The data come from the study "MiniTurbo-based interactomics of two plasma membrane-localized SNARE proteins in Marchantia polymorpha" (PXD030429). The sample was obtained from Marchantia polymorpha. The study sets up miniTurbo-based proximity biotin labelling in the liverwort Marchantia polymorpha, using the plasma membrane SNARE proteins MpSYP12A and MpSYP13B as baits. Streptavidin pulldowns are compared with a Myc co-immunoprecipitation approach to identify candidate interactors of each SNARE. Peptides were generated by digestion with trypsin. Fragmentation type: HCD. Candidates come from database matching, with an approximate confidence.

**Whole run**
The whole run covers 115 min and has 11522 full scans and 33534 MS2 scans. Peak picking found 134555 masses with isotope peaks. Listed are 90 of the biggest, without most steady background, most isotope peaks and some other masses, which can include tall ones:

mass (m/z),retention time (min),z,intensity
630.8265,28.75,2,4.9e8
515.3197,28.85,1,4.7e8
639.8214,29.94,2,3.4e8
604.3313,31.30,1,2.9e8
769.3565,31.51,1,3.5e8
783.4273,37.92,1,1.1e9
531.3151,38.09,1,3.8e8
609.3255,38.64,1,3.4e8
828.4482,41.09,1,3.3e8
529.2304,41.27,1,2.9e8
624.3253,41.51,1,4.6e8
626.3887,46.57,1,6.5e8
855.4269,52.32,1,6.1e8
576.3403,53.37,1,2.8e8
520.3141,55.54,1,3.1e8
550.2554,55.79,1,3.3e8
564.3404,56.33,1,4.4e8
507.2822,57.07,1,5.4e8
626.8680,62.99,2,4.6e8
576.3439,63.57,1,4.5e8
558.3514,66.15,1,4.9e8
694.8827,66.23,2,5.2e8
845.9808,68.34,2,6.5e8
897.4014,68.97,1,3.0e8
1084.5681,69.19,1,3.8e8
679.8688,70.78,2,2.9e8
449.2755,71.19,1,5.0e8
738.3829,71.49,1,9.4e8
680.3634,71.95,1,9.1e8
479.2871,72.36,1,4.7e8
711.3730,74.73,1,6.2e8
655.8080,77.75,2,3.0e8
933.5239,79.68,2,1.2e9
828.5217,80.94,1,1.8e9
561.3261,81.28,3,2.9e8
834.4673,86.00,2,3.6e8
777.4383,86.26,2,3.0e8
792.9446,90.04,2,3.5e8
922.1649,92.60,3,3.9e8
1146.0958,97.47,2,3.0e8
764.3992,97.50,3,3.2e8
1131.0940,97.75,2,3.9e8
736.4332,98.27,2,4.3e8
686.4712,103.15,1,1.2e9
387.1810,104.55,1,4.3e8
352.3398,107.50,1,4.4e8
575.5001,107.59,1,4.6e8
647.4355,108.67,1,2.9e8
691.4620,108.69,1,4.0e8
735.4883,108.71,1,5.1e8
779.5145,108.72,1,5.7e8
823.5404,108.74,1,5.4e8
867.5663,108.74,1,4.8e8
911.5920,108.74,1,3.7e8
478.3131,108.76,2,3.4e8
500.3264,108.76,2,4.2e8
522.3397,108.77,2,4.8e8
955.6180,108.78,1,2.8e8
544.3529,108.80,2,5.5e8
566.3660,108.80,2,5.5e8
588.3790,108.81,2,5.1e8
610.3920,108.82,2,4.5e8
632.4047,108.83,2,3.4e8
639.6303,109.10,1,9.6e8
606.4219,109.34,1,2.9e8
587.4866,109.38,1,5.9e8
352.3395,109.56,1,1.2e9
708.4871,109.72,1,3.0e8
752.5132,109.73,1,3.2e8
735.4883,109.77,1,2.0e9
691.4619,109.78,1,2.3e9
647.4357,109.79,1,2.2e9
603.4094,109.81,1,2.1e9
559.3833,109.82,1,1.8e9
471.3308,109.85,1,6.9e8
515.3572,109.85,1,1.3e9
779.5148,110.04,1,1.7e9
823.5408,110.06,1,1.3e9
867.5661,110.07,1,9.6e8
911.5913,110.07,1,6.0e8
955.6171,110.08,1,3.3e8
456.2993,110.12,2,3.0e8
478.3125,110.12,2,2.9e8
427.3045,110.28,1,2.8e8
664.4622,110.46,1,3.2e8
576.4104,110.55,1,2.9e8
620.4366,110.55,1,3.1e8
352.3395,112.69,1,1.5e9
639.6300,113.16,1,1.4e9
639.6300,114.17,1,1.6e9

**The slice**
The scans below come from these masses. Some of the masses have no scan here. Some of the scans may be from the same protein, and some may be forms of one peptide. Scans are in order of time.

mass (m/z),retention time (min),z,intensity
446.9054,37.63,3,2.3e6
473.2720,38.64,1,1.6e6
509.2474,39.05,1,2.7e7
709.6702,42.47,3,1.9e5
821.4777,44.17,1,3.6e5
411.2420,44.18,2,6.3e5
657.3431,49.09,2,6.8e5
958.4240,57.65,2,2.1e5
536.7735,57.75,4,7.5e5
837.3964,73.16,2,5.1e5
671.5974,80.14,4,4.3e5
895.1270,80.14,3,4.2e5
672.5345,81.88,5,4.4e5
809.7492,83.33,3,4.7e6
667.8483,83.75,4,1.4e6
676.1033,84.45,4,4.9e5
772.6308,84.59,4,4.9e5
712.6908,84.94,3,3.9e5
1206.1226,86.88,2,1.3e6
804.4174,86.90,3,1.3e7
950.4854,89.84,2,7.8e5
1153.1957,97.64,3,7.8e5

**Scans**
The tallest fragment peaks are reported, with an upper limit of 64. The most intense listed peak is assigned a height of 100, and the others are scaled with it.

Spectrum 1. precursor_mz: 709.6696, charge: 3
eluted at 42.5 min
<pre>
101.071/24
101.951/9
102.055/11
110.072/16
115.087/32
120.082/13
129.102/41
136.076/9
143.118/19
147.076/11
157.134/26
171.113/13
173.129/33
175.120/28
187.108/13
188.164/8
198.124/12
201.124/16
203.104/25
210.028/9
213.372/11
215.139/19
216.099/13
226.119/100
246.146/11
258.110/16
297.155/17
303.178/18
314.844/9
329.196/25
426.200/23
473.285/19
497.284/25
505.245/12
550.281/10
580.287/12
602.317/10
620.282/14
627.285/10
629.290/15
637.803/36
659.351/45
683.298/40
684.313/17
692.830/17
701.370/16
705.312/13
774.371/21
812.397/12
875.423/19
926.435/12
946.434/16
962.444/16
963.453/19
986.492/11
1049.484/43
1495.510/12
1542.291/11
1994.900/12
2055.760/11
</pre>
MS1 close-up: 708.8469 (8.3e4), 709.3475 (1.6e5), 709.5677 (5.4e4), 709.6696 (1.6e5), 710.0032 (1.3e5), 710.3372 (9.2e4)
Ion assignments:
175.120	y1+ +R
303.178	y2+ +Q
473.285	y4+ +AV
602.317	y5+ +E
659.351	y6+ +G
774.371	y7+ +D
875.423	y8+ +T
962.444	y9+ +S
1049.484	y10+ +S
637.803	y12++ +PQ
171.113	b2+ +GL
629.290	y12-NH3++
692.830	y13-H2O++
143.118	a2+
258.110	internal-GEA
297.155	internal-PQA
426.200	internal-PQAE
683.298	internal-PQAEEQ
101.071	immonium Q
102.055	immonium E
963.453	y9+ M+1
ID: GLPQAEEQPQSSTDGEAVQR
P(correct): 99%

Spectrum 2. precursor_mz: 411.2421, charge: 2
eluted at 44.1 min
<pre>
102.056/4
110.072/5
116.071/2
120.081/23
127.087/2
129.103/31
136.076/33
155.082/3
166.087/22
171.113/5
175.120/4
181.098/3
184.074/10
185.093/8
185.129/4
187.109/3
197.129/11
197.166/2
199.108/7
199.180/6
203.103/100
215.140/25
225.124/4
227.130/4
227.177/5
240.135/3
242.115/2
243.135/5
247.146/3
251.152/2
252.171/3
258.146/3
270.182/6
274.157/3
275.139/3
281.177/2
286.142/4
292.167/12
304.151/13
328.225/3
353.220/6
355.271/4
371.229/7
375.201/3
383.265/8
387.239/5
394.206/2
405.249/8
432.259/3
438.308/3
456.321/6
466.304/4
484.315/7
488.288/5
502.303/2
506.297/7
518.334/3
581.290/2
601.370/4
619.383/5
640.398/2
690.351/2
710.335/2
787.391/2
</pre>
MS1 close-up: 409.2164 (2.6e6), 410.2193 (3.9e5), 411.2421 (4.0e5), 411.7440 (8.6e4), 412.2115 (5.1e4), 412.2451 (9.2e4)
Ion assignments:
203.103	y2+ +PS
304.151	y3+ +T
292.167	b2+ +YK
405.249	b3+ +L
518.334	b4+ +I
619.383	b5+ +T
185.093	y2-H2O+
286.142	y3-H2O+
640.398	y6-H2O+
274.157	b2-H2O+
275.139	b2-NH3+
387.239	b3-H2O+
601.370	b5-H2O+
171.113	internal-TP-CO
181.098	internal-TP-H2O
197.129	internal-IT-H2O
199.108	internal-TP
199.180	internal-LI-CO
215.140	internal-IT
227.177	internal-LI
328.225	internal-LIT
355.271	internal-KLI
456.321	internal-KLIT
136.076	immonium Y
ID: YKLITPS
P(correct): 90%

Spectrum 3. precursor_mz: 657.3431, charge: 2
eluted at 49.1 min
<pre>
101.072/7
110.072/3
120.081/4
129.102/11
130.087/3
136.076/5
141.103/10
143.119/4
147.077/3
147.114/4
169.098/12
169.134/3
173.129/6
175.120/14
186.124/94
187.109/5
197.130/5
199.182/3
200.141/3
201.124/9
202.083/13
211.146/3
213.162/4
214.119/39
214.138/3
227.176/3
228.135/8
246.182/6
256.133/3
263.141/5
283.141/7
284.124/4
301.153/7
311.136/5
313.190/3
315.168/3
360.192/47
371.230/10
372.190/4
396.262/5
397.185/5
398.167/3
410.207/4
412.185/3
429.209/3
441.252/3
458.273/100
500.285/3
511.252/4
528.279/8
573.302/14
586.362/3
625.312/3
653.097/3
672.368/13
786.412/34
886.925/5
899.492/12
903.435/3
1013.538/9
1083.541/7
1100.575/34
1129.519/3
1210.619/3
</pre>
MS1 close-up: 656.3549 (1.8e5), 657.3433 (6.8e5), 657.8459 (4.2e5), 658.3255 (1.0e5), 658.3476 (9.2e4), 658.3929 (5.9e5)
Ion assignments:
175.120	y1+ +R
458.273	y4+ +PSV
573.302	y5+ +D
672.368	y6+ +V
786.412	y7+ +N
899.492	y8+ +L
1013.538	y9+ +N
1100.575	y10+ +S
214.119	b2+ +NV
301.153	b3+ +S
528.279	b5+ +NL
441.252	y4-NH3+
1083.541	y10-NH3+
283.141	b3-H2O+
284.124	b3-NH3+
397.185	b4-H2O+
398.167	b4-NH3+
511.252	b5-NH3+
186.124	a2+
500.285	a5+
169.098	internal-VS-H2O
187.109	internal-VS
200.141	internal-NL-CO
202.083	internal-SN
228.135	internal-NL
315.168	internal-SNL
429.209	internal-SNLN
ID: NVSNLNVDPSVR
P(correct): 99%

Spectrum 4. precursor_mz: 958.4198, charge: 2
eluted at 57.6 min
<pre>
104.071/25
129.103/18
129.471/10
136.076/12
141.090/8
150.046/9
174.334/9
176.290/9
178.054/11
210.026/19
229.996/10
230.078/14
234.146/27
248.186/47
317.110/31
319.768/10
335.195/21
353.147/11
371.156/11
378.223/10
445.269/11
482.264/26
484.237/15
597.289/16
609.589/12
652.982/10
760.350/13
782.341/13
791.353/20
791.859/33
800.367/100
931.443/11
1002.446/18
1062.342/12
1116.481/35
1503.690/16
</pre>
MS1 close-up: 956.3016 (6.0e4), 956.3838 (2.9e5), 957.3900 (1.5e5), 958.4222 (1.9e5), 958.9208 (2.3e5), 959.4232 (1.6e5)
Ion assignments:
234.146	y2+ +SK
335.195	y3+ +T
482.264	y4+ +F
597.289	y5+ +D
760.350	y6+ +Y
1002.446	y9+ +GGQ
1116.481	y10+ +N
800.367	y15++
230.078	b3+ +GGD
317.110	b4+ +S
129.103	y1-H2O+
791.353	y15-H2O++
791.859	y15-NH3++
782.341	b9-H2O+
371.156	internal-PGSE
136.076	immonium Y
ID: GGDSPGSEINGGQYDFTSK
P(correct): 99%

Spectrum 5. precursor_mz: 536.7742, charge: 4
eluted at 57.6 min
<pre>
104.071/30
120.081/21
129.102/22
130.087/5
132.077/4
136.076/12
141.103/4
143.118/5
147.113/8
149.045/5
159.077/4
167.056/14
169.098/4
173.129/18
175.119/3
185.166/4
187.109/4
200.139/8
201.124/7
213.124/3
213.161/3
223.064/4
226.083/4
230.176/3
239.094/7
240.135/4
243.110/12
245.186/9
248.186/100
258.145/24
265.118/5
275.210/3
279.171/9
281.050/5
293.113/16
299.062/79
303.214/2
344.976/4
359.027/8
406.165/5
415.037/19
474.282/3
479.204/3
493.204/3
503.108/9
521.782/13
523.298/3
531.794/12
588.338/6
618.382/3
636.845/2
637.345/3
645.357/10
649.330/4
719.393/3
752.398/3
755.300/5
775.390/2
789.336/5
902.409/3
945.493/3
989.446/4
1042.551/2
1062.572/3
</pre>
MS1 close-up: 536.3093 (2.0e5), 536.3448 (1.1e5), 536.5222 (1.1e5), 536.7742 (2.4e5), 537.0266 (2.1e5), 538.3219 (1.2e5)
Ion assignments:
147.113	y1+ +K
275.210	y2+ +K
618.382	y5+ +TEI
474.282	y8++ +SNK
1062.572	y9+ +D
531.794	y9++
588.338	y10++ +I
645.357	y11++ +N
752.398	y13++ +DV
243.110	b2+ +NQ
406.165	b3+ +Y
493.204	b4+ +S
755.300	b6+ +FD
129.102	y1-H2O+
130.087	y1-NH3+
636.845	y11-NH3++
226.083	b2-NH3+
120.081	immonium F
136.076	immonium Y
637.345	y11-NH3++ M+1
ID: NQYSFDVNIDSNKTEIKK picked at isotope +1
P(correct): 90%

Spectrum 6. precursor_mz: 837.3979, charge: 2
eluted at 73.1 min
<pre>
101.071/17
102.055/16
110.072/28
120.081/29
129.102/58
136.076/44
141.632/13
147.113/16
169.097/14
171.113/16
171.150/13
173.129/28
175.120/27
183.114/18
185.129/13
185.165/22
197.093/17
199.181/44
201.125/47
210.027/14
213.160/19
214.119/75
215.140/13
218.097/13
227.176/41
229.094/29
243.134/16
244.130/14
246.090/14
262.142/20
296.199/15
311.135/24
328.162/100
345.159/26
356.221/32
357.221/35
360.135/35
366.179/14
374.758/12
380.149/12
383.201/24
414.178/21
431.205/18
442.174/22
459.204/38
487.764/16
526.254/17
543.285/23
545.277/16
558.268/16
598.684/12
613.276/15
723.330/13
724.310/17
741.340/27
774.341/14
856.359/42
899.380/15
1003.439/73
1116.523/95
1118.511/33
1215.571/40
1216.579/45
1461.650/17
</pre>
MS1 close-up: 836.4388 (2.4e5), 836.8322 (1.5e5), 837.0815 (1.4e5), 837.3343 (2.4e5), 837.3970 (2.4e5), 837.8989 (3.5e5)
Ion assignments:
147.113	y1+ +K
262.142	y2+ +D
526.254	y4+ +TY
613.276	y5+ +S
741.340	y6+ +Q
856.359	y7+ +D
1003.439	y8+ +F
1116.523	y9+ +L
1215.571	y10+ +V
214.119	b2+ +VN
328.162	b3+ +N
459.204	b4+ +M
558.268	b5+ +V
129.102	y1-H2O+
244.130	y2-H2O+
723.330	y6-H2O+
724.310	y6-NH3+
197.093	b2-NH3+
311.135	b3-NH3+
442.174	b4-NH3+
431.205	a4+
185.165	internal-VL-CO
213.160	internal-VL
218.097	internal-NM-CO
229.094	internal-NN
246.090	internal-NM
345.159	internal-NMV
360.135	internal-NNM
380.149	internal-TYD
101.071	immonium Q
120.081	immonium F
136.076	immonium Y
1216.579	y10+ M+1
ID: VNNMVLFDQSTYDK
P(correct): 99%

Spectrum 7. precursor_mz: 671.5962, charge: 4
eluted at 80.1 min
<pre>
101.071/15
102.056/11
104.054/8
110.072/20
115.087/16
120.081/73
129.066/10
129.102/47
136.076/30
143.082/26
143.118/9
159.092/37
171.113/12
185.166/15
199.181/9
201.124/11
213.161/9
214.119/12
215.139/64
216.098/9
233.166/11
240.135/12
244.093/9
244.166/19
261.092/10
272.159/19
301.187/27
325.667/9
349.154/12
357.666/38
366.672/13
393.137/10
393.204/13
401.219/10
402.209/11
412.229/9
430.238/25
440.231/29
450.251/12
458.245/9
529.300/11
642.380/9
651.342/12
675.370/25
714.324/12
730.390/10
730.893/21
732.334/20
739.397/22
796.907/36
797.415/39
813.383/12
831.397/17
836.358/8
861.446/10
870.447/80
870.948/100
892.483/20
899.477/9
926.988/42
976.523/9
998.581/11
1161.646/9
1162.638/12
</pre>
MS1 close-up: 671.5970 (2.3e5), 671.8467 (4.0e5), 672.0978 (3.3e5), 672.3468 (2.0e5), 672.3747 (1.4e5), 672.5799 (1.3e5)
Ion assignments:
244.166	y2+ +PK
301.187	y3+ +G
430.238	y4+ +E
529.300	y5+ +V
642.380	y6+ +L
998.581	y9+ +DKL
1161.646	y10+ +Y
675.370	y12++ +ST
739.397	y13++ +Q
796.907	y14++ +D
870.447	y15++ +F
926.988	y16++ +L
976.523	y17++ +V
651.342	y17+++
732.334	b6+
366.672	b6++
831.397	b7+ +V
129.102	y1-H2O+
730.390	y13-H2O++
730.893	y13-NH3++
861.446	y15-H2O++
240.135	b2-H2O+
714.324	b6-H2O+
357.666	b6-H2O++
813.383	b7-H2O+
102.056	a1+
185.166	internal-VL-CO
213.161	internal-VL
214.119	internal-VN
216.098	internal-QS
244.093	internal-DQ
101.071	immonium Q
104.054	immonium M
120.081	immonium F
136.076	immonium Y
797.415	y14++ M+1
870.948	y15++ M+1
ID: EKVNNM(+15.99)VLFDQSTYDKLLVEGPK
P(correct): 99%

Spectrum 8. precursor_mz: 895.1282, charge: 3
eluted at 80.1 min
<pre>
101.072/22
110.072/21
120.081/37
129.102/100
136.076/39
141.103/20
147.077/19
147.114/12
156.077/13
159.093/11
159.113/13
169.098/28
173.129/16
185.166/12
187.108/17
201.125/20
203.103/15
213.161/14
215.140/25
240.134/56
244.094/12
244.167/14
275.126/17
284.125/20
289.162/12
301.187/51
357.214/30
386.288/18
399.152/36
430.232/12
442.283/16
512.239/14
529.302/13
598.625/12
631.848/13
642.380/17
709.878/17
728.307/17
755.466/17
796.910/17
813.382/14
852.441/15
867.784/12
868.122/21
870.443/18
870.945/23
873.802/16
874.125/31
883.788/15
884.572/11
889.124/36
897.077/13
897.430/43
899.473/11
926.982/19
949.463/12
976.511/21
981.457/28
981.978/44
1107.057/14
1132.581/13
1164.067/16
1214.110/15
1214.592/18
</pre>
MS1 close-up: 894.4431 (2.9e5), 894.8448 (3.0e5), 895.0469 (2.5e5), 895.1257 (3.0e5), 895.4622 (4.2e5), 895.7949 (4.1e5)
Same neutral mass as scan 7, at another charge and at about the same time. Shared peaks include scan 7's y3+, y4+, y5+, y6+, y14++, y15++, y16++ and y17++.
Ion assignments:
147.114	y1+ +K
244.167	y2+ +P
301.187	y3+ +G
430.232	y4+ +E
529.302	y5+ +V
642.380	y6+ +L
755.466	y7+ +L
442.283	y8++ +K
631.848	y11++ +TYD
796.910	y14++ +DQS
870.443	y15++ +F
926.982	y16++ +L
976.511	y17++ +V
1107.057	y19++ +NM(+15.99)
1164.067	y20++ +N
357.214	b3+ +EKV
129.102	y1-H2O+
240.134	b2-H2O+
813.382	b7-H2O+
889.124	parent-H2O+++
284.125	internal-EGP
101.072	immonium Q
120.081	immonium F
136.076	immonium Y
870.945	y15++ M+1
ID: EKVNNM(+15.99)VLFDQSTYDKLLVEGPK
P(correct): 99%

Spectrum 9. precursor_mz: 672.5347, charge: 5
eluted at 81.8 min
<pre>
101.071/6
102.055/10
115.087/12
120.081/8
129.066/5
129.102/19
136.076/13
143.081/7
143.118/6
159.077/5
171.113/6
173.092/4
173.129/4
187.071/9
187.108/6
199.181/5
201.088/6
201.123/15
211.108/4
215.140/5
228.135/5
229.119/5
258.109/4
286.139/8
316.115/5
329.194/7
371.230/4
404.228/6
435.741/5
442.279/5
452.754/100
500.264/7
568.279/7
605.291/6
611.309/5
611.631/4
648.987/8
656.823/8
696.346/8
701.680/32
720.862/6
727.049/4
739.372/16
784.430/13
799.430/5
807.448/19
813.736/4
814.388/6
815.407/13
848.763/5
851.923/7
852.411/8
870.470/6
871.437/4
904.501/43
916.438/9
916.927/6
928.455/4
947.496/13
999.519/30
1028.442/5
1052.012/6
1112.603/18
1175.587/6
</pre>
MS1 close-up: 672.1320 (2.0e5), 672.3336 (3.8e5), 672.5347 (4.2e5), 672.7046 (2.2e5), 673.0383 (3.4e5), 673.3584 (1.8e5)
Ion assignments:
656.823	y13++
720.862	y14++ +K
851.923	y16++ +FD
568.279	y16+++
916.438	y17++ +E
648.987	y18+++ +I
1052.012	y20++ +SA
701.680	y20+++
739.372	y21+++ +I
815.407	y23+++ +DI
143.081	b2+ +AA
1028.442	b10+
115.087	a2+
258.109	internal-AGE
316.115	internal-GEE
101.071	immonium Q
102.055	immonium E
120.081	immonium F
ID: AAGEEVQEVDIISAIEFDKSGEHLATGDRGGR picked at isotope +2
P(correct): 90%

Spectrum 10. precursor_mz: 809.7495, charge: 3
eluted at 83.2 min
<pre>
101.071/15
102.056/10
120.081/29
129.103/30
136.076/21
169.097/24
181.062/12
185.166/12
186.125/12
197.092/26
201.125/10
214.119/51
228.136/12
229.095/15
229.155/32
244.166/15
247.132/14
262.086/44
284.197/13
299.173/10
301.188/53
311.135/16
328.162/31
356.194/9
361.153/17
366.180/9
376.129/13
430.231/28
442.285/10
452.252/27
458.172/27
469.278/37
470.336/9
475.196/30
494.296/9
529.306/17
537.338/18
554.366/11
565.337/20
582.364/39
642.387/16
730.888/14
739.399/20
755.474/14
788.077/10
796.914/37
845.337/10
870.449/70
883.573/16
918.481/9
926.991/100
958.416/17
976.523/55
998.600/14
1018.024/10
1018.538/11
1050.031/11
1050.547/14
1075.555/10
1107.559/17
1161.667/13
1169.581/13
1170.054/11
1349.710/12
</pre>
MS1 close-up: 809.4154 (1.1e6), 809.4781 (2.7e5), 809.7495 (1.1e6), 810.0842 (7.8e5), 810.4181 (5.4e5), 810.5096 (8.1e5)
Ion assignments:
244.166	y2+ +PK
301.188	y3+ +G
430.231	y4+ +E
529.306	y5+ +V
642.387	y6+ +L
755.474	y7+ +L
883.573	y8+ +K
442.285	y8++
998.600	y9+ +D
1161.667	y10+ +Y
739.399	y13++ +QST
796.914	y14++ +D
870.449	y15++ +F
926.991	y16++ +L
976.523	y17++ +V
1050.031	y18++ +M(+15.99)
214.119	b2+ +VN
328.162	b3+ +N
475.196	b4+ +M(+15.99)
129.103	y1-H2O+
730.888	y13-NH3++
918.481	y16-NH3++
197.092	b2-NH3+
311.135	b3-NH3+
458.172	b4-NH3+
186.125	a2+
229.095	internal-NN
262.086	internal-NM(+15.99)
361.153	internal-NM(+15.99)V
376.129	internal-NNM(+15.99)
101.071	immonium Q
102.056	immonium E
120.081	immonium F
136.076	immonium Y
ID: VNNM(+15.99)VLFDQSTYDKLLVEGPK picked at isotope +1
P(correct): 99%

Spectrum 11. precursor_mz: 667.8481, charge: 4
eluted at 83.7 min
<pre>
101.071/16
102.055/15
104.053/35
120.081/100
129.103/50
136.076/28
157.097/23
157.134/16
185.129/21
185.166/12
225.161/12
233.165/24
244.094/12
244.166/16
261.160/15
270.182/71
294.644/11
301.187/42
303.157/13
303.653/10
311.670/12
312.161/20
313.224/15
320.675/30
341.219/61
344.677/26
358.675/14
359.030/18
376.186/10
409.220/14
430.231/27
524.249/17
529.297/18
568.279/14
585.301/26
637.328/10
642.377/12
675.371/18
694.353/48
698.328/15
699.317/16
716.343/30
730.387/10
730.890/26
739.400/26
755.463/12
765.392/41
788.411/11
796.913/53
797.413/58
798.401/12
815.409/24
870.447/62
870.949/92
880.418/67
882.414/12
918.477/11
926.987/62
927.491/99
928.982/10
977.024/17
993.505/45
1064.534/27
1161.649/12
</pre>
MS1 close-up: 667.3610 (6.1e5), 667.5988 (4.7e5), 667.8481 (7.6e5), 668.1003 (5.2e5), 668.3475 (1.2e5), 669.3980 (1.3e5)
Ion assignments:
244.166	y2+ +PK
301.187	y3+ +G
430.231	y4+ +E
529.297	y5+ +V
642.377	y6+ +L
755.463	y7+ +L
1161.649	y10+ +YDK
675.371	y12++ +ST
739.400	y13++ +Q
796.913	y14++ +D
870.447	y15++ +F
926.987	y16++ +L
585.301	b5+
716.343	b6+ +M
358.675	b6++
815.409	b7+ +V
129.103	y1-H2O+
730.387	y13-H2O++
730.890	y13-NH3++
918.477	y16-NH3++
568.279	b5-NH3+
698.328	b6-H2O+
699.317	b6-NH3+
102.055	a1+
233.165	internal-LF-CO
244.094	internal-DQ
261.160	internal-LF
376.186	internal-LFD
101.071	immonium Q
104.053	immonium M
120.081	immonium F
136.076	immonium Y
797.413	y14++ M+1
870.949	y15++ M+1
927.491	y16++ M+1
ID: EKVNNMVLFDQSTYDKLLVEGPK picked at isotope +1
P(correct): 99%

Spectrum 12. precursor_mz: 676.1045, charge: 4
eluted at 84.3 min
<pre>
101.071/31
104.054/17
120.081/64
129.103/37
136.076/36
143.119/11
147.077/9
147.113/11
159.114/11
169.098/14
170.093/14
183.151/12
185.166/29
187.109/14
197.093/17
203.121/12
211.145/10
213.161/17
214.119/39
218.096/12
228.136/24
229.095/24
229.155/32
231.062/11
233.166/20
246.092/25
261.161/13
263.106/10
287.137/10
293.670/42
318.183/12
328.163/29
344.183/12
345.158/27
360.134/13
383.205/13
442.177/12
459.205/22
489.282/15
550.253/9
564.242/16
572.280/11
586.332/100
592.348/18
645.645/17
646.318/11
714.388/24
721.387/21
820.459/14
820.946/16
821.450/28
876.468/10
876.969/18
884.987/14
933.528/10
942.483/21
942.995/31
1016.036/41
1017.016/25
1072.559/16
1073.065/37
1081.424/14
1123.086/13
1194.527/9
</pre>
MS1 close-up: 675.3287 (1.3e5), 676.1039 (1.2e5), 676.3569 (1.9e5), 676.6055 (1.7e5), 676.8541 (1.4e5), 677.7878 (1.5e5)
Compared with scan 6, this peptide measures about 1027.61 Da heavier. Recurring here: scan 6's b2+, b3+, b4+ and y1+.
Ion assignments:
147.113	y1+ +K
592.348	y5+
721.387	y6+ +E
820.459	y7+ +V
933.528	y8+ +L
820.946	y14++
884.987	y15++ +Q
942.483	y16++ +D
1016.036	y17++ +F
1072.559	y18++ +L
214.119	b2+ +VN
328.163	b3+ +N
459.205	b4+ +M
129.103	y1-H2O+
147.077	y2-NH3++
876.468	y15-NH3++
197.093	b2-NH3+
442.177	b4-NH3+
345.158	internal-NMV
360.134	internal-NNM
101.071	immonium Q
104.054	immonium M
120.081	immonium F
136.076	immonium Y
821.450	y14++ M+1
876.969	y15-NH3++ M+1
1073.065	y18++ M+1
ID: VNNMVLFDQSTYDKLLVEGPKYK
P(correct): 99%

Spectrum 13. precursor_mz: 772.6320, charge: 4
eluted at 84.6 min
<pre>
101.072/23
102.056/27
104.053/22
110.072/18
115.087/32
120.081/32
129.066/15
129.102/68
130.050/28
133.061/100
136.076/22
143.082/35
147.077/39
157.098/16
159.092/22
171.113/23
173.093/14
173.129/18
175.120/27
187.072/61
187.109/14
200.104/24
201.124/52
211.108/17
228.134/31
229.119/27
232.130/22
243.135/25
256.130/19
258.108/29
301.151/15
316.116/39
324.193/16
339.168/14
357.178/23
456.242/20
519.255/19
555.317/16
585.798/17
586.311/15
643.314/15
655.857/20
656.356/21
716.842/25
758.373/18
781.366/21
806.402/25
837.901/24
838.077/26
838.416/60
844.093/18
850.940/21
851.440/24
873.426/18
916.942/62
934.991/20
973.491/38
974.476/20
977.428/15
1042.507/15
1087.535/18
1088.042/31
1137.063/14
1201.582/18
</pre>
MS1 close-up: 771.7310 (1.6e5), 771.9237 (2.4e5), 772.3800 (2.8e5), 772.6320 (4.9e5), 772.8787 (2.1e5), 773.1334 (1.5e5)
Ion assignments:
175.120	y1+ +R
519.255	y5+
1042.507	y10+
585.798	y11++ +K
643.314	y12++ +D
716.842	y13++ +F
781.366	y14++ +E
837.901	y15++ +I
873.426	y16++ +A
916.942	y17++ +S
973.491	y18++ +I
1087.535	y20++ +DI
1137.063	y21++ +V
758.373	y21+++
1201.582	y22++ +E
844.093	y23+++ +Q
143.082	b2+ +AA
200.104	b3+ +G
115.087	a2+
258.108	internal-AGE
316.116	internal-GEE
339.168	internal-EVQ-H2O
357.178	internal-EVQ
456.242	internal-VQEV
101.072	immonium Q
102.056	immonium E
110.072	immonium H
120.081	immonium F
1088.042	y20++ M+1
ID: AAGEEVQEVDIISAIEFDKSGEHLATGDR picked at isotope +1
P(correct): 99%

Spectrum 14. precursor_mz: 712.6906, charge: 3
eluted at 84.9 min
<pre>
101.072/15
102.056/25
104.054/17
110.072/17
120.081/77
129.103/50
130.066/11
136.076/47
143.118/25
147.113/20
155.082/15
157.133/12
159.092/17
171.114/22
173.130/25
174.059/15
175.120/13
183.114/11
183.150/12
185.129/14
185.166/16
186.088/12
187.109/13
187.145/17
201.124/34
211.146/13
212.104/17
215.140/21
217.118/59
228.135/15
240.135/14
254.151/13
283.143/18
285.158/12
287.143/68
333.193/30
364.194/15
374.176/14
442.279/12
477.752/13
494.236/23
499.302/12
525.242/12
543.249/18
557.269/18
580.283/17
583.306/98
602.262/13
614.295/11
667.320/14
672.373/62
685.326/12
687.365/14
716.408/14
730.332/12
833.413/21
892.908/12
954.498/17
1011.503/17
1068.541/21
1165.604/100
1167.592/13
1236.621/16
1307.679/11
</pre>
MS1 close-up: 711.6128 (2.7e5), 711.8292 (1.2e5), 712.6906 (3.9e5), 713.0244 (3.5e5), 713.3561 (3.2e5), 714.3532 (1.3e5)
Ion assignments:
147.113	y1+ +K
333.193	y2+ +W
672.373	y5+ +PLE
954.498	y8+ +PGQ
477.752	y8++
1068.541	y10+ +GG
1165.604	y11+ +P
583.306	y11++
1307.679	y13+ +AA
174.059	b1+ +(+42.01)-M
287.143	b2+ +I
374.176	b3+ +S
602.262	b7+
129.103	y1-H2O+
186.088	internal-GGA
212.104	internal-PGG
228.135	internal-AGV
240.135	internal-AAP
283.143	internal-PGQ
285.158	internal-GAGV
494.236	internal-PGGPGQ
101.072	immonium Q
102.056	immonium E
104.054	immonium M
159.092	immonium W
ID: (+42.01)-MISGGGGAGVAAPGGPGQPLEWK
P(correct): 99%

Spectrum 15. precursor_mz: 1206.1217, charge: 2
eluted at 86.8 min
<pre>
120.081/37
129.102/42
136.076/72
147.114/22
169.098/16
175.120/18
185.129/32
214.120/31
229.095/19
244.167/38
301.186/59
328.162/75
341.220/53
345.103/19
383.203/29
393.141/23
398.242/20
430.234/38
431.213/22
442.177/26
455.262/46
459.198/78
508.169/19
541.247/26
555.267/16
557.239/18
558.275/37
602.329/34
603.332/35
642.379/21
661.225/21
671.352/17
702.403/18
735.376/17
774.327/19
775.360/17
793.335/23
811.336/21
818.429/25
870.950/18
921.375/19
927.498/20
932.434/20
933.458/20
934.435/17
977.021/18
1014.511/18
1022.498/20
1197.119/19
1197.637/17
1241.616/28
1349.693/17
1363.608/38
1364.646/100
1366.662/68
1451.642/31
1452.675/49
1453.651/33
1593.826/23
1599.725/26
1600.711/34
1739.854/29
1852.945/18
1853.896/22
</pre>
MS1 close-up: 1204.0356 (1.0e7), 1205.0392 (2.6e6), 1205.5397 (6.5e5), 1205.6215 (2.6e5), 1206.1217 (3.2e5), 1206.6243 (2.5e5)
Ion assignments:
147.114	y1+ +K
244.167	y2+ +P
301.186	y3+ +G
430.234	y4+ +E
642.379	y6+ +LV
1739.854	y15+
1852.945	y16+ +L
214.120	b2+ +VN
328.162	b3+ +N
459.198	b4+ +M
558.275	b5+ +V
671.352	b6+ +L
818.429	b7+ +F
933.458	b8+ +D
129.102	y1-H2O+
442.177	b4-NH3+
541.247	b5-NH3+
1197.119	parent-NH3++
120.081	immonium F
136.076	immonium Y
ID: VNNMVLFDQSTYDKLLVEGPK picked at isotope +1
P(correct): 95%

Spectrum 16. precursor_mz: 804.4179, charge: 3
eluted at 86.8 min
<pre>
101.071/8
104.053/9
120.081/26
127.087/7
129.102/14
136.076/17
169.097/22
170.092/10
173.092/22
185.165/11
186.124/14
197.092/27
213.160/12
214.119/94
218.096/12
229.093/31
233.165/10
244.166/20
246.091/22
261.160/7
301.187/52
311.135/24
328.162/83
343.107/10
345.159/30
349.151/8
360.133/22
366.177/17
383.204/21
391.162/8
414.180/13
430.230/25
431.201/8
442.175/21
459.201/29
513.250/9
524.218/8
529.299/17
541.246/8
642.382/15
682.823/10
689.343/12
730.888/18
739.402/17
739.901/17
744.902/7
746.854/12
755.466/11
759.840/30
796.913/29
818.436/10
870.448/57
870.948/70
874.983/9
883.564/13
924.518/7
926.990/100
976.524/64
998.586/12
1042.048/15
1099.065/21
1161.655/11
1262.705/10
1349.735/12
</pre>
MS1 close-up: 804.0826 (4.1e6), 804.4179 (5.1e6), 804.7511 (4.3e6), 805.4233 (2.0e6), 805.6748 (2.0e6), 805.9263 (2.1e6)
Ion assignments:
244.166	y2+ +PK
301.187	y3+ +G
430.230	y4+ +E
529.299	y5+ +V
642.382	y6+ +L
755.466	y7+ +L
883.564	y8+ +K
998.586	y9+ +D
1161.655	y10+ +Y
1262.705	y11+ +T
1349.735	y12+ +S
739.402	y13++ +Q
796.913	y14++ +D
870.448	y15++ +F
926.990	y16++ +L
976.524	y17++ +V
1042.048	y18++ +M
1099.065	y19++ +N
214.119	b2+ +VN
328.162	b3+ +N
459.201	b4+ +M
129.102	y1-H2O+
730.888	y13-NH3++
197.092	b2-NH3+
311.135	b3-NH3+
442.175	b4-NH3+
541.246	b5-NH3+
186.124	a2+
185.165	internal-VL-CO
213.160	internal-VL
218.096	internal-NM-CO
229.093	internal-NN
233.165	internal-LF-CO
246.091	internal-NM
261.160	internal-LF
345.159	internal-NMV
360.133	internal-NNM
391.162	internal-FDQ
101.071	immonium Q
104.053	immonium M
120.081	immonium F
136.076	immonium Y
739.901	y13++ M+1
870.948	y15++ M+1
ID: VNNMVLFDQSTYDKLLVEGPK picked at isotope +1
P(correct): 99%

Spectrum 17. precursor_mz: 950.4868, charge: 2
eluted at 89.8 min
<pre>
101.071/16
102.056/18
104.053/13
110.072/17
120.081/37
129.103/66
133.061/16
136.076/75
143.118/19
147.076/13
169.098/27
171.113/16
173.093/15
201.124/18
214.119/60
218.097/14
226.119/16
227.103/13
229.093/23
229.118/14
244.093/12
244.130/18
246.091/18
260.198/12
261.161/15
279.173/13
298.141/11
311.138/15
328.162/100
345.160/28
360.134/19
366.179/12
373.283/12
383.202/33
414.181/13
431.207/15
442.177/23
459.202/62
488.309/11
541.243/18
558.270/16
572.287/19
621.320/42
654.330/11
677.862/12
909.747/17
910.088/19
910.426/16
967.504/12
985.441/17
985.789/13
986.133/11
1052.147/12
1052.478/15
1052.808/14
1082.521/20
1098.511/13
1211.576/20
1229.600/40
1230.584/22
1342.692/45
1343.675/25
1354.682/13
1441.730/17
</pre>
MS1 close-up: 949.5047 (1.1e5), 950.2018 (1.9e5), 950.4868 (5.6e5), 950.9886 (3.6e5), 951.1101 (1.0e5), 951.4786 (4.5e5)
Relative to scan 6, the neutral mass is about 226.18 Da heavier. Shared peaks include that scan's b2+, b3+, b4+ and b5+. Moved by the same mass: that scan's y1+ to 373.283 (y3+ here), y2+ to 488.309 (y4+ here), y6+ to 967.504 (y8+ here), y7+ to 1082.521 (y9+ here), y8+ to 1229.600 (y10+ here).
Ion assignments:
373.283	y3+ +KLL
488.309	y4+ +D
967.504	y8+
1082.521	y9+ +D
1229.600	y10+ +F
1342.692	y11+ +L
214.119	b2+ +VN
328.162	b3+ +N
459.202	b4+ +M
558.270	b5+ +V
1211.576	y10-H2O+
311.138	b3-NH3+
442.177	b4-NH3+
541.243	b5-NH3+
654.330	b6-NH3+
431.207	a4+
218.097	internal-NM-CO
229.093	internal-NN
244.093	internal-DQ
244.130	internal-DK
246.091	internal-NM
261.161	internal-LF
345.160	internal-NMV
360.134	internal-NNM
101.071	immonium Q
104.053	immonium M
120.081	immonium F
136.076	immonium Y
ID: VNNMVLFDQSTYDKLL
P(correct): 90%

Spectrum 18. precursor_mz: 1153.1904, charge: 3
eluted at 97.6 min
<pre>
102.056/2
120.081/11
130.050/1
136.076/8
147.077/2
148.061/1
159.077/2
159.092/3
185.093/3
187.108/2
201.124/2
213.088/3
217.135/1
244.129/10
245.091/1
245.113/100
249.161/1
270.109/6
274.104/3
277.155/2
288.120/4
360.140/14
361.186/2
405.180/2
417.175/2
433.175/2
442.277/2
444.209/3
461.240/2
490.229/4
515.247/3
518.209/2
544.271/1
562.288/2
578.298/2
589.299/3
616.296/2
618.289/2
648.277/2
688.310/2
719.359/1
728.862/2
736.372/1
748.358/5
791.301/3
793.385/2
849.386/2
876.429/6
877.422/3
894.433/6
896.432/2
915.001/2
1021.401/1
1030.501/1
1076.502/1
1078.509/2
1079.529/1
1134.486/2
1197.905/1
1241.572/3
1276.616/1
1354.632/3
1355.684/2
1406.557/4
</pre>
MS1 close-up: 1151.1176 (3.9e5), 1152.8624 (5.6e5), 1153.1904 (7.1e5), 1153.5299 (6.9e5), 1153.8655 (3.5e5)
Ion assignments: none made
ID: unassigned

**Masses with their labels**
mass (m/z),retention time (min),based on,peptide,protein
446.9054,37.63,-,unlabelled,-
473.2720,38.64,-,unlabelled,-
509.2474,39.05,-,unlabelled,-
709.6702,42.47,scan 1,GLPQAEEQPQSSTDGEAVQR,ACB domain-containing protein (A0A176VJE2)
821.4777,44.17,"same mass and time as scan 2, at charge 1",YKLITPS,40S ribosomal protein S25 (A0A176W4Z5)
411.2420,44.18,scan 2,YKLITPS,40S ribosomal protein S25 (A0A176W4Z5)
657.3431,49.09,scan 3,NVSNLNVDPSVR,Serine/threonine-protein phosphatase 2A 55 kDa regulatory subunit B (A0A176WPA0)
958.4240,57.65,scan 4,GGDSPGSEINGGQYDFTSK,Serine/threonine-protein phosphatase 2A 55 kDa regulatory subunit B (A0A176WPA0)
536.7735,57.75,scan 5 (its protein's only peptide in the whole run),NQYSFDVNIDSNKTEIKK picked at isotope +1,rpl23 (rests on one peptide)
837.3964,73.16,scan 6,VNNMVLFDQSTYDK,40S ribosomal protein S25 (A0A176W4Z5)
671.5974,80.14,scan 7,EKVNNM(+15.99)VLFDQSTYDKLLVEGPK,40S ribosomal protein S25 (A0A176W4Z5)
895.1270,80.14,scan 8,EKVNNM(+15.99)VLFDQSTYDKLLVEGPK,40S ribosomal protein S25 (A0A176W4Z5)
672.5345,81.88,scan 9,AAGEEVQEVDIISAIEFDKSGEHLATGDRGGR picked at isotope +2,Serine/threonine-protein phosphatase 2A 55 kDa regulatory subunit B (A0A176WPA0)
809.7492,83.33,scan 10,VNNM(+15.99)VLFDQSTYDKLLVEGPK picked at isotope +1,40S ribosomal protein S25 (A0A176W4Z5)
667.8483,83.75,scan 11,EKVNNMVLFDQSTYDKLLVEGPK picked at isotope +1,40S ribosomal protein S25 (A0A176W4Z5)
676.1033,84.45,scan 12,VNNMVLFDQSTYDKLLVEGPKYK,40S ribosomal protein S25 (A0A176W4Z5)
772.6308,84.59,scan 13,AAGEEVQEVDIISAIEFDKSGEHLATGDR picked at isotope +1,Serine/threonine-protein phosphatase 2A 55 kDa regulatory subunit B (A0A176WPA0)
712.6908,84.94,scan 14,(+42.01)-MISGGGGAGVAAPGGPGQPLEWK,Serine/threonine-protein phosphatase 2A 55 kDa regulatory subunit B (A0A176WPA0)
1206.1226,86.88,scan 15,VNNMVLFDQSTYDKLLVEGPK picked at isotope +1,40S ribosomal protein S25 (A0A176W4Z5)
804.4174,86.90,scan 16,VNNMVLFDQSTYDKLLVEGPK picked at isotope +1,40S ribosomal protein S25 (A0A176W4Z5)
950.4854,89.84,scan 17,VNNMVLFDQSTYDKLL,40S ribosomal protein S25 (A0A176W4Z5)
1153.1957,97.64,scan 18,unlabelled,-

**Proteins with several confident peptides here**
- Scans 2, 6, 7, 8, 10, 11, 12, 15, 16 and 17: 6 peptides of 40S ribosomal protein S25 (AXG93_136s1190, A0A176W4Z5). These scans cover residues 80-109 of its 153 residues.
- Scans 3, 4, 9, 13 and 14: 5 peptides of Serine/threonine-protein phosphatase 2A 55 kDa regulatory subunit B (AXG93_1054s1300, A0A176WPA0). These scans cover residues 1-23, 32-63, 154-165 and 478-496 of its 522 residues.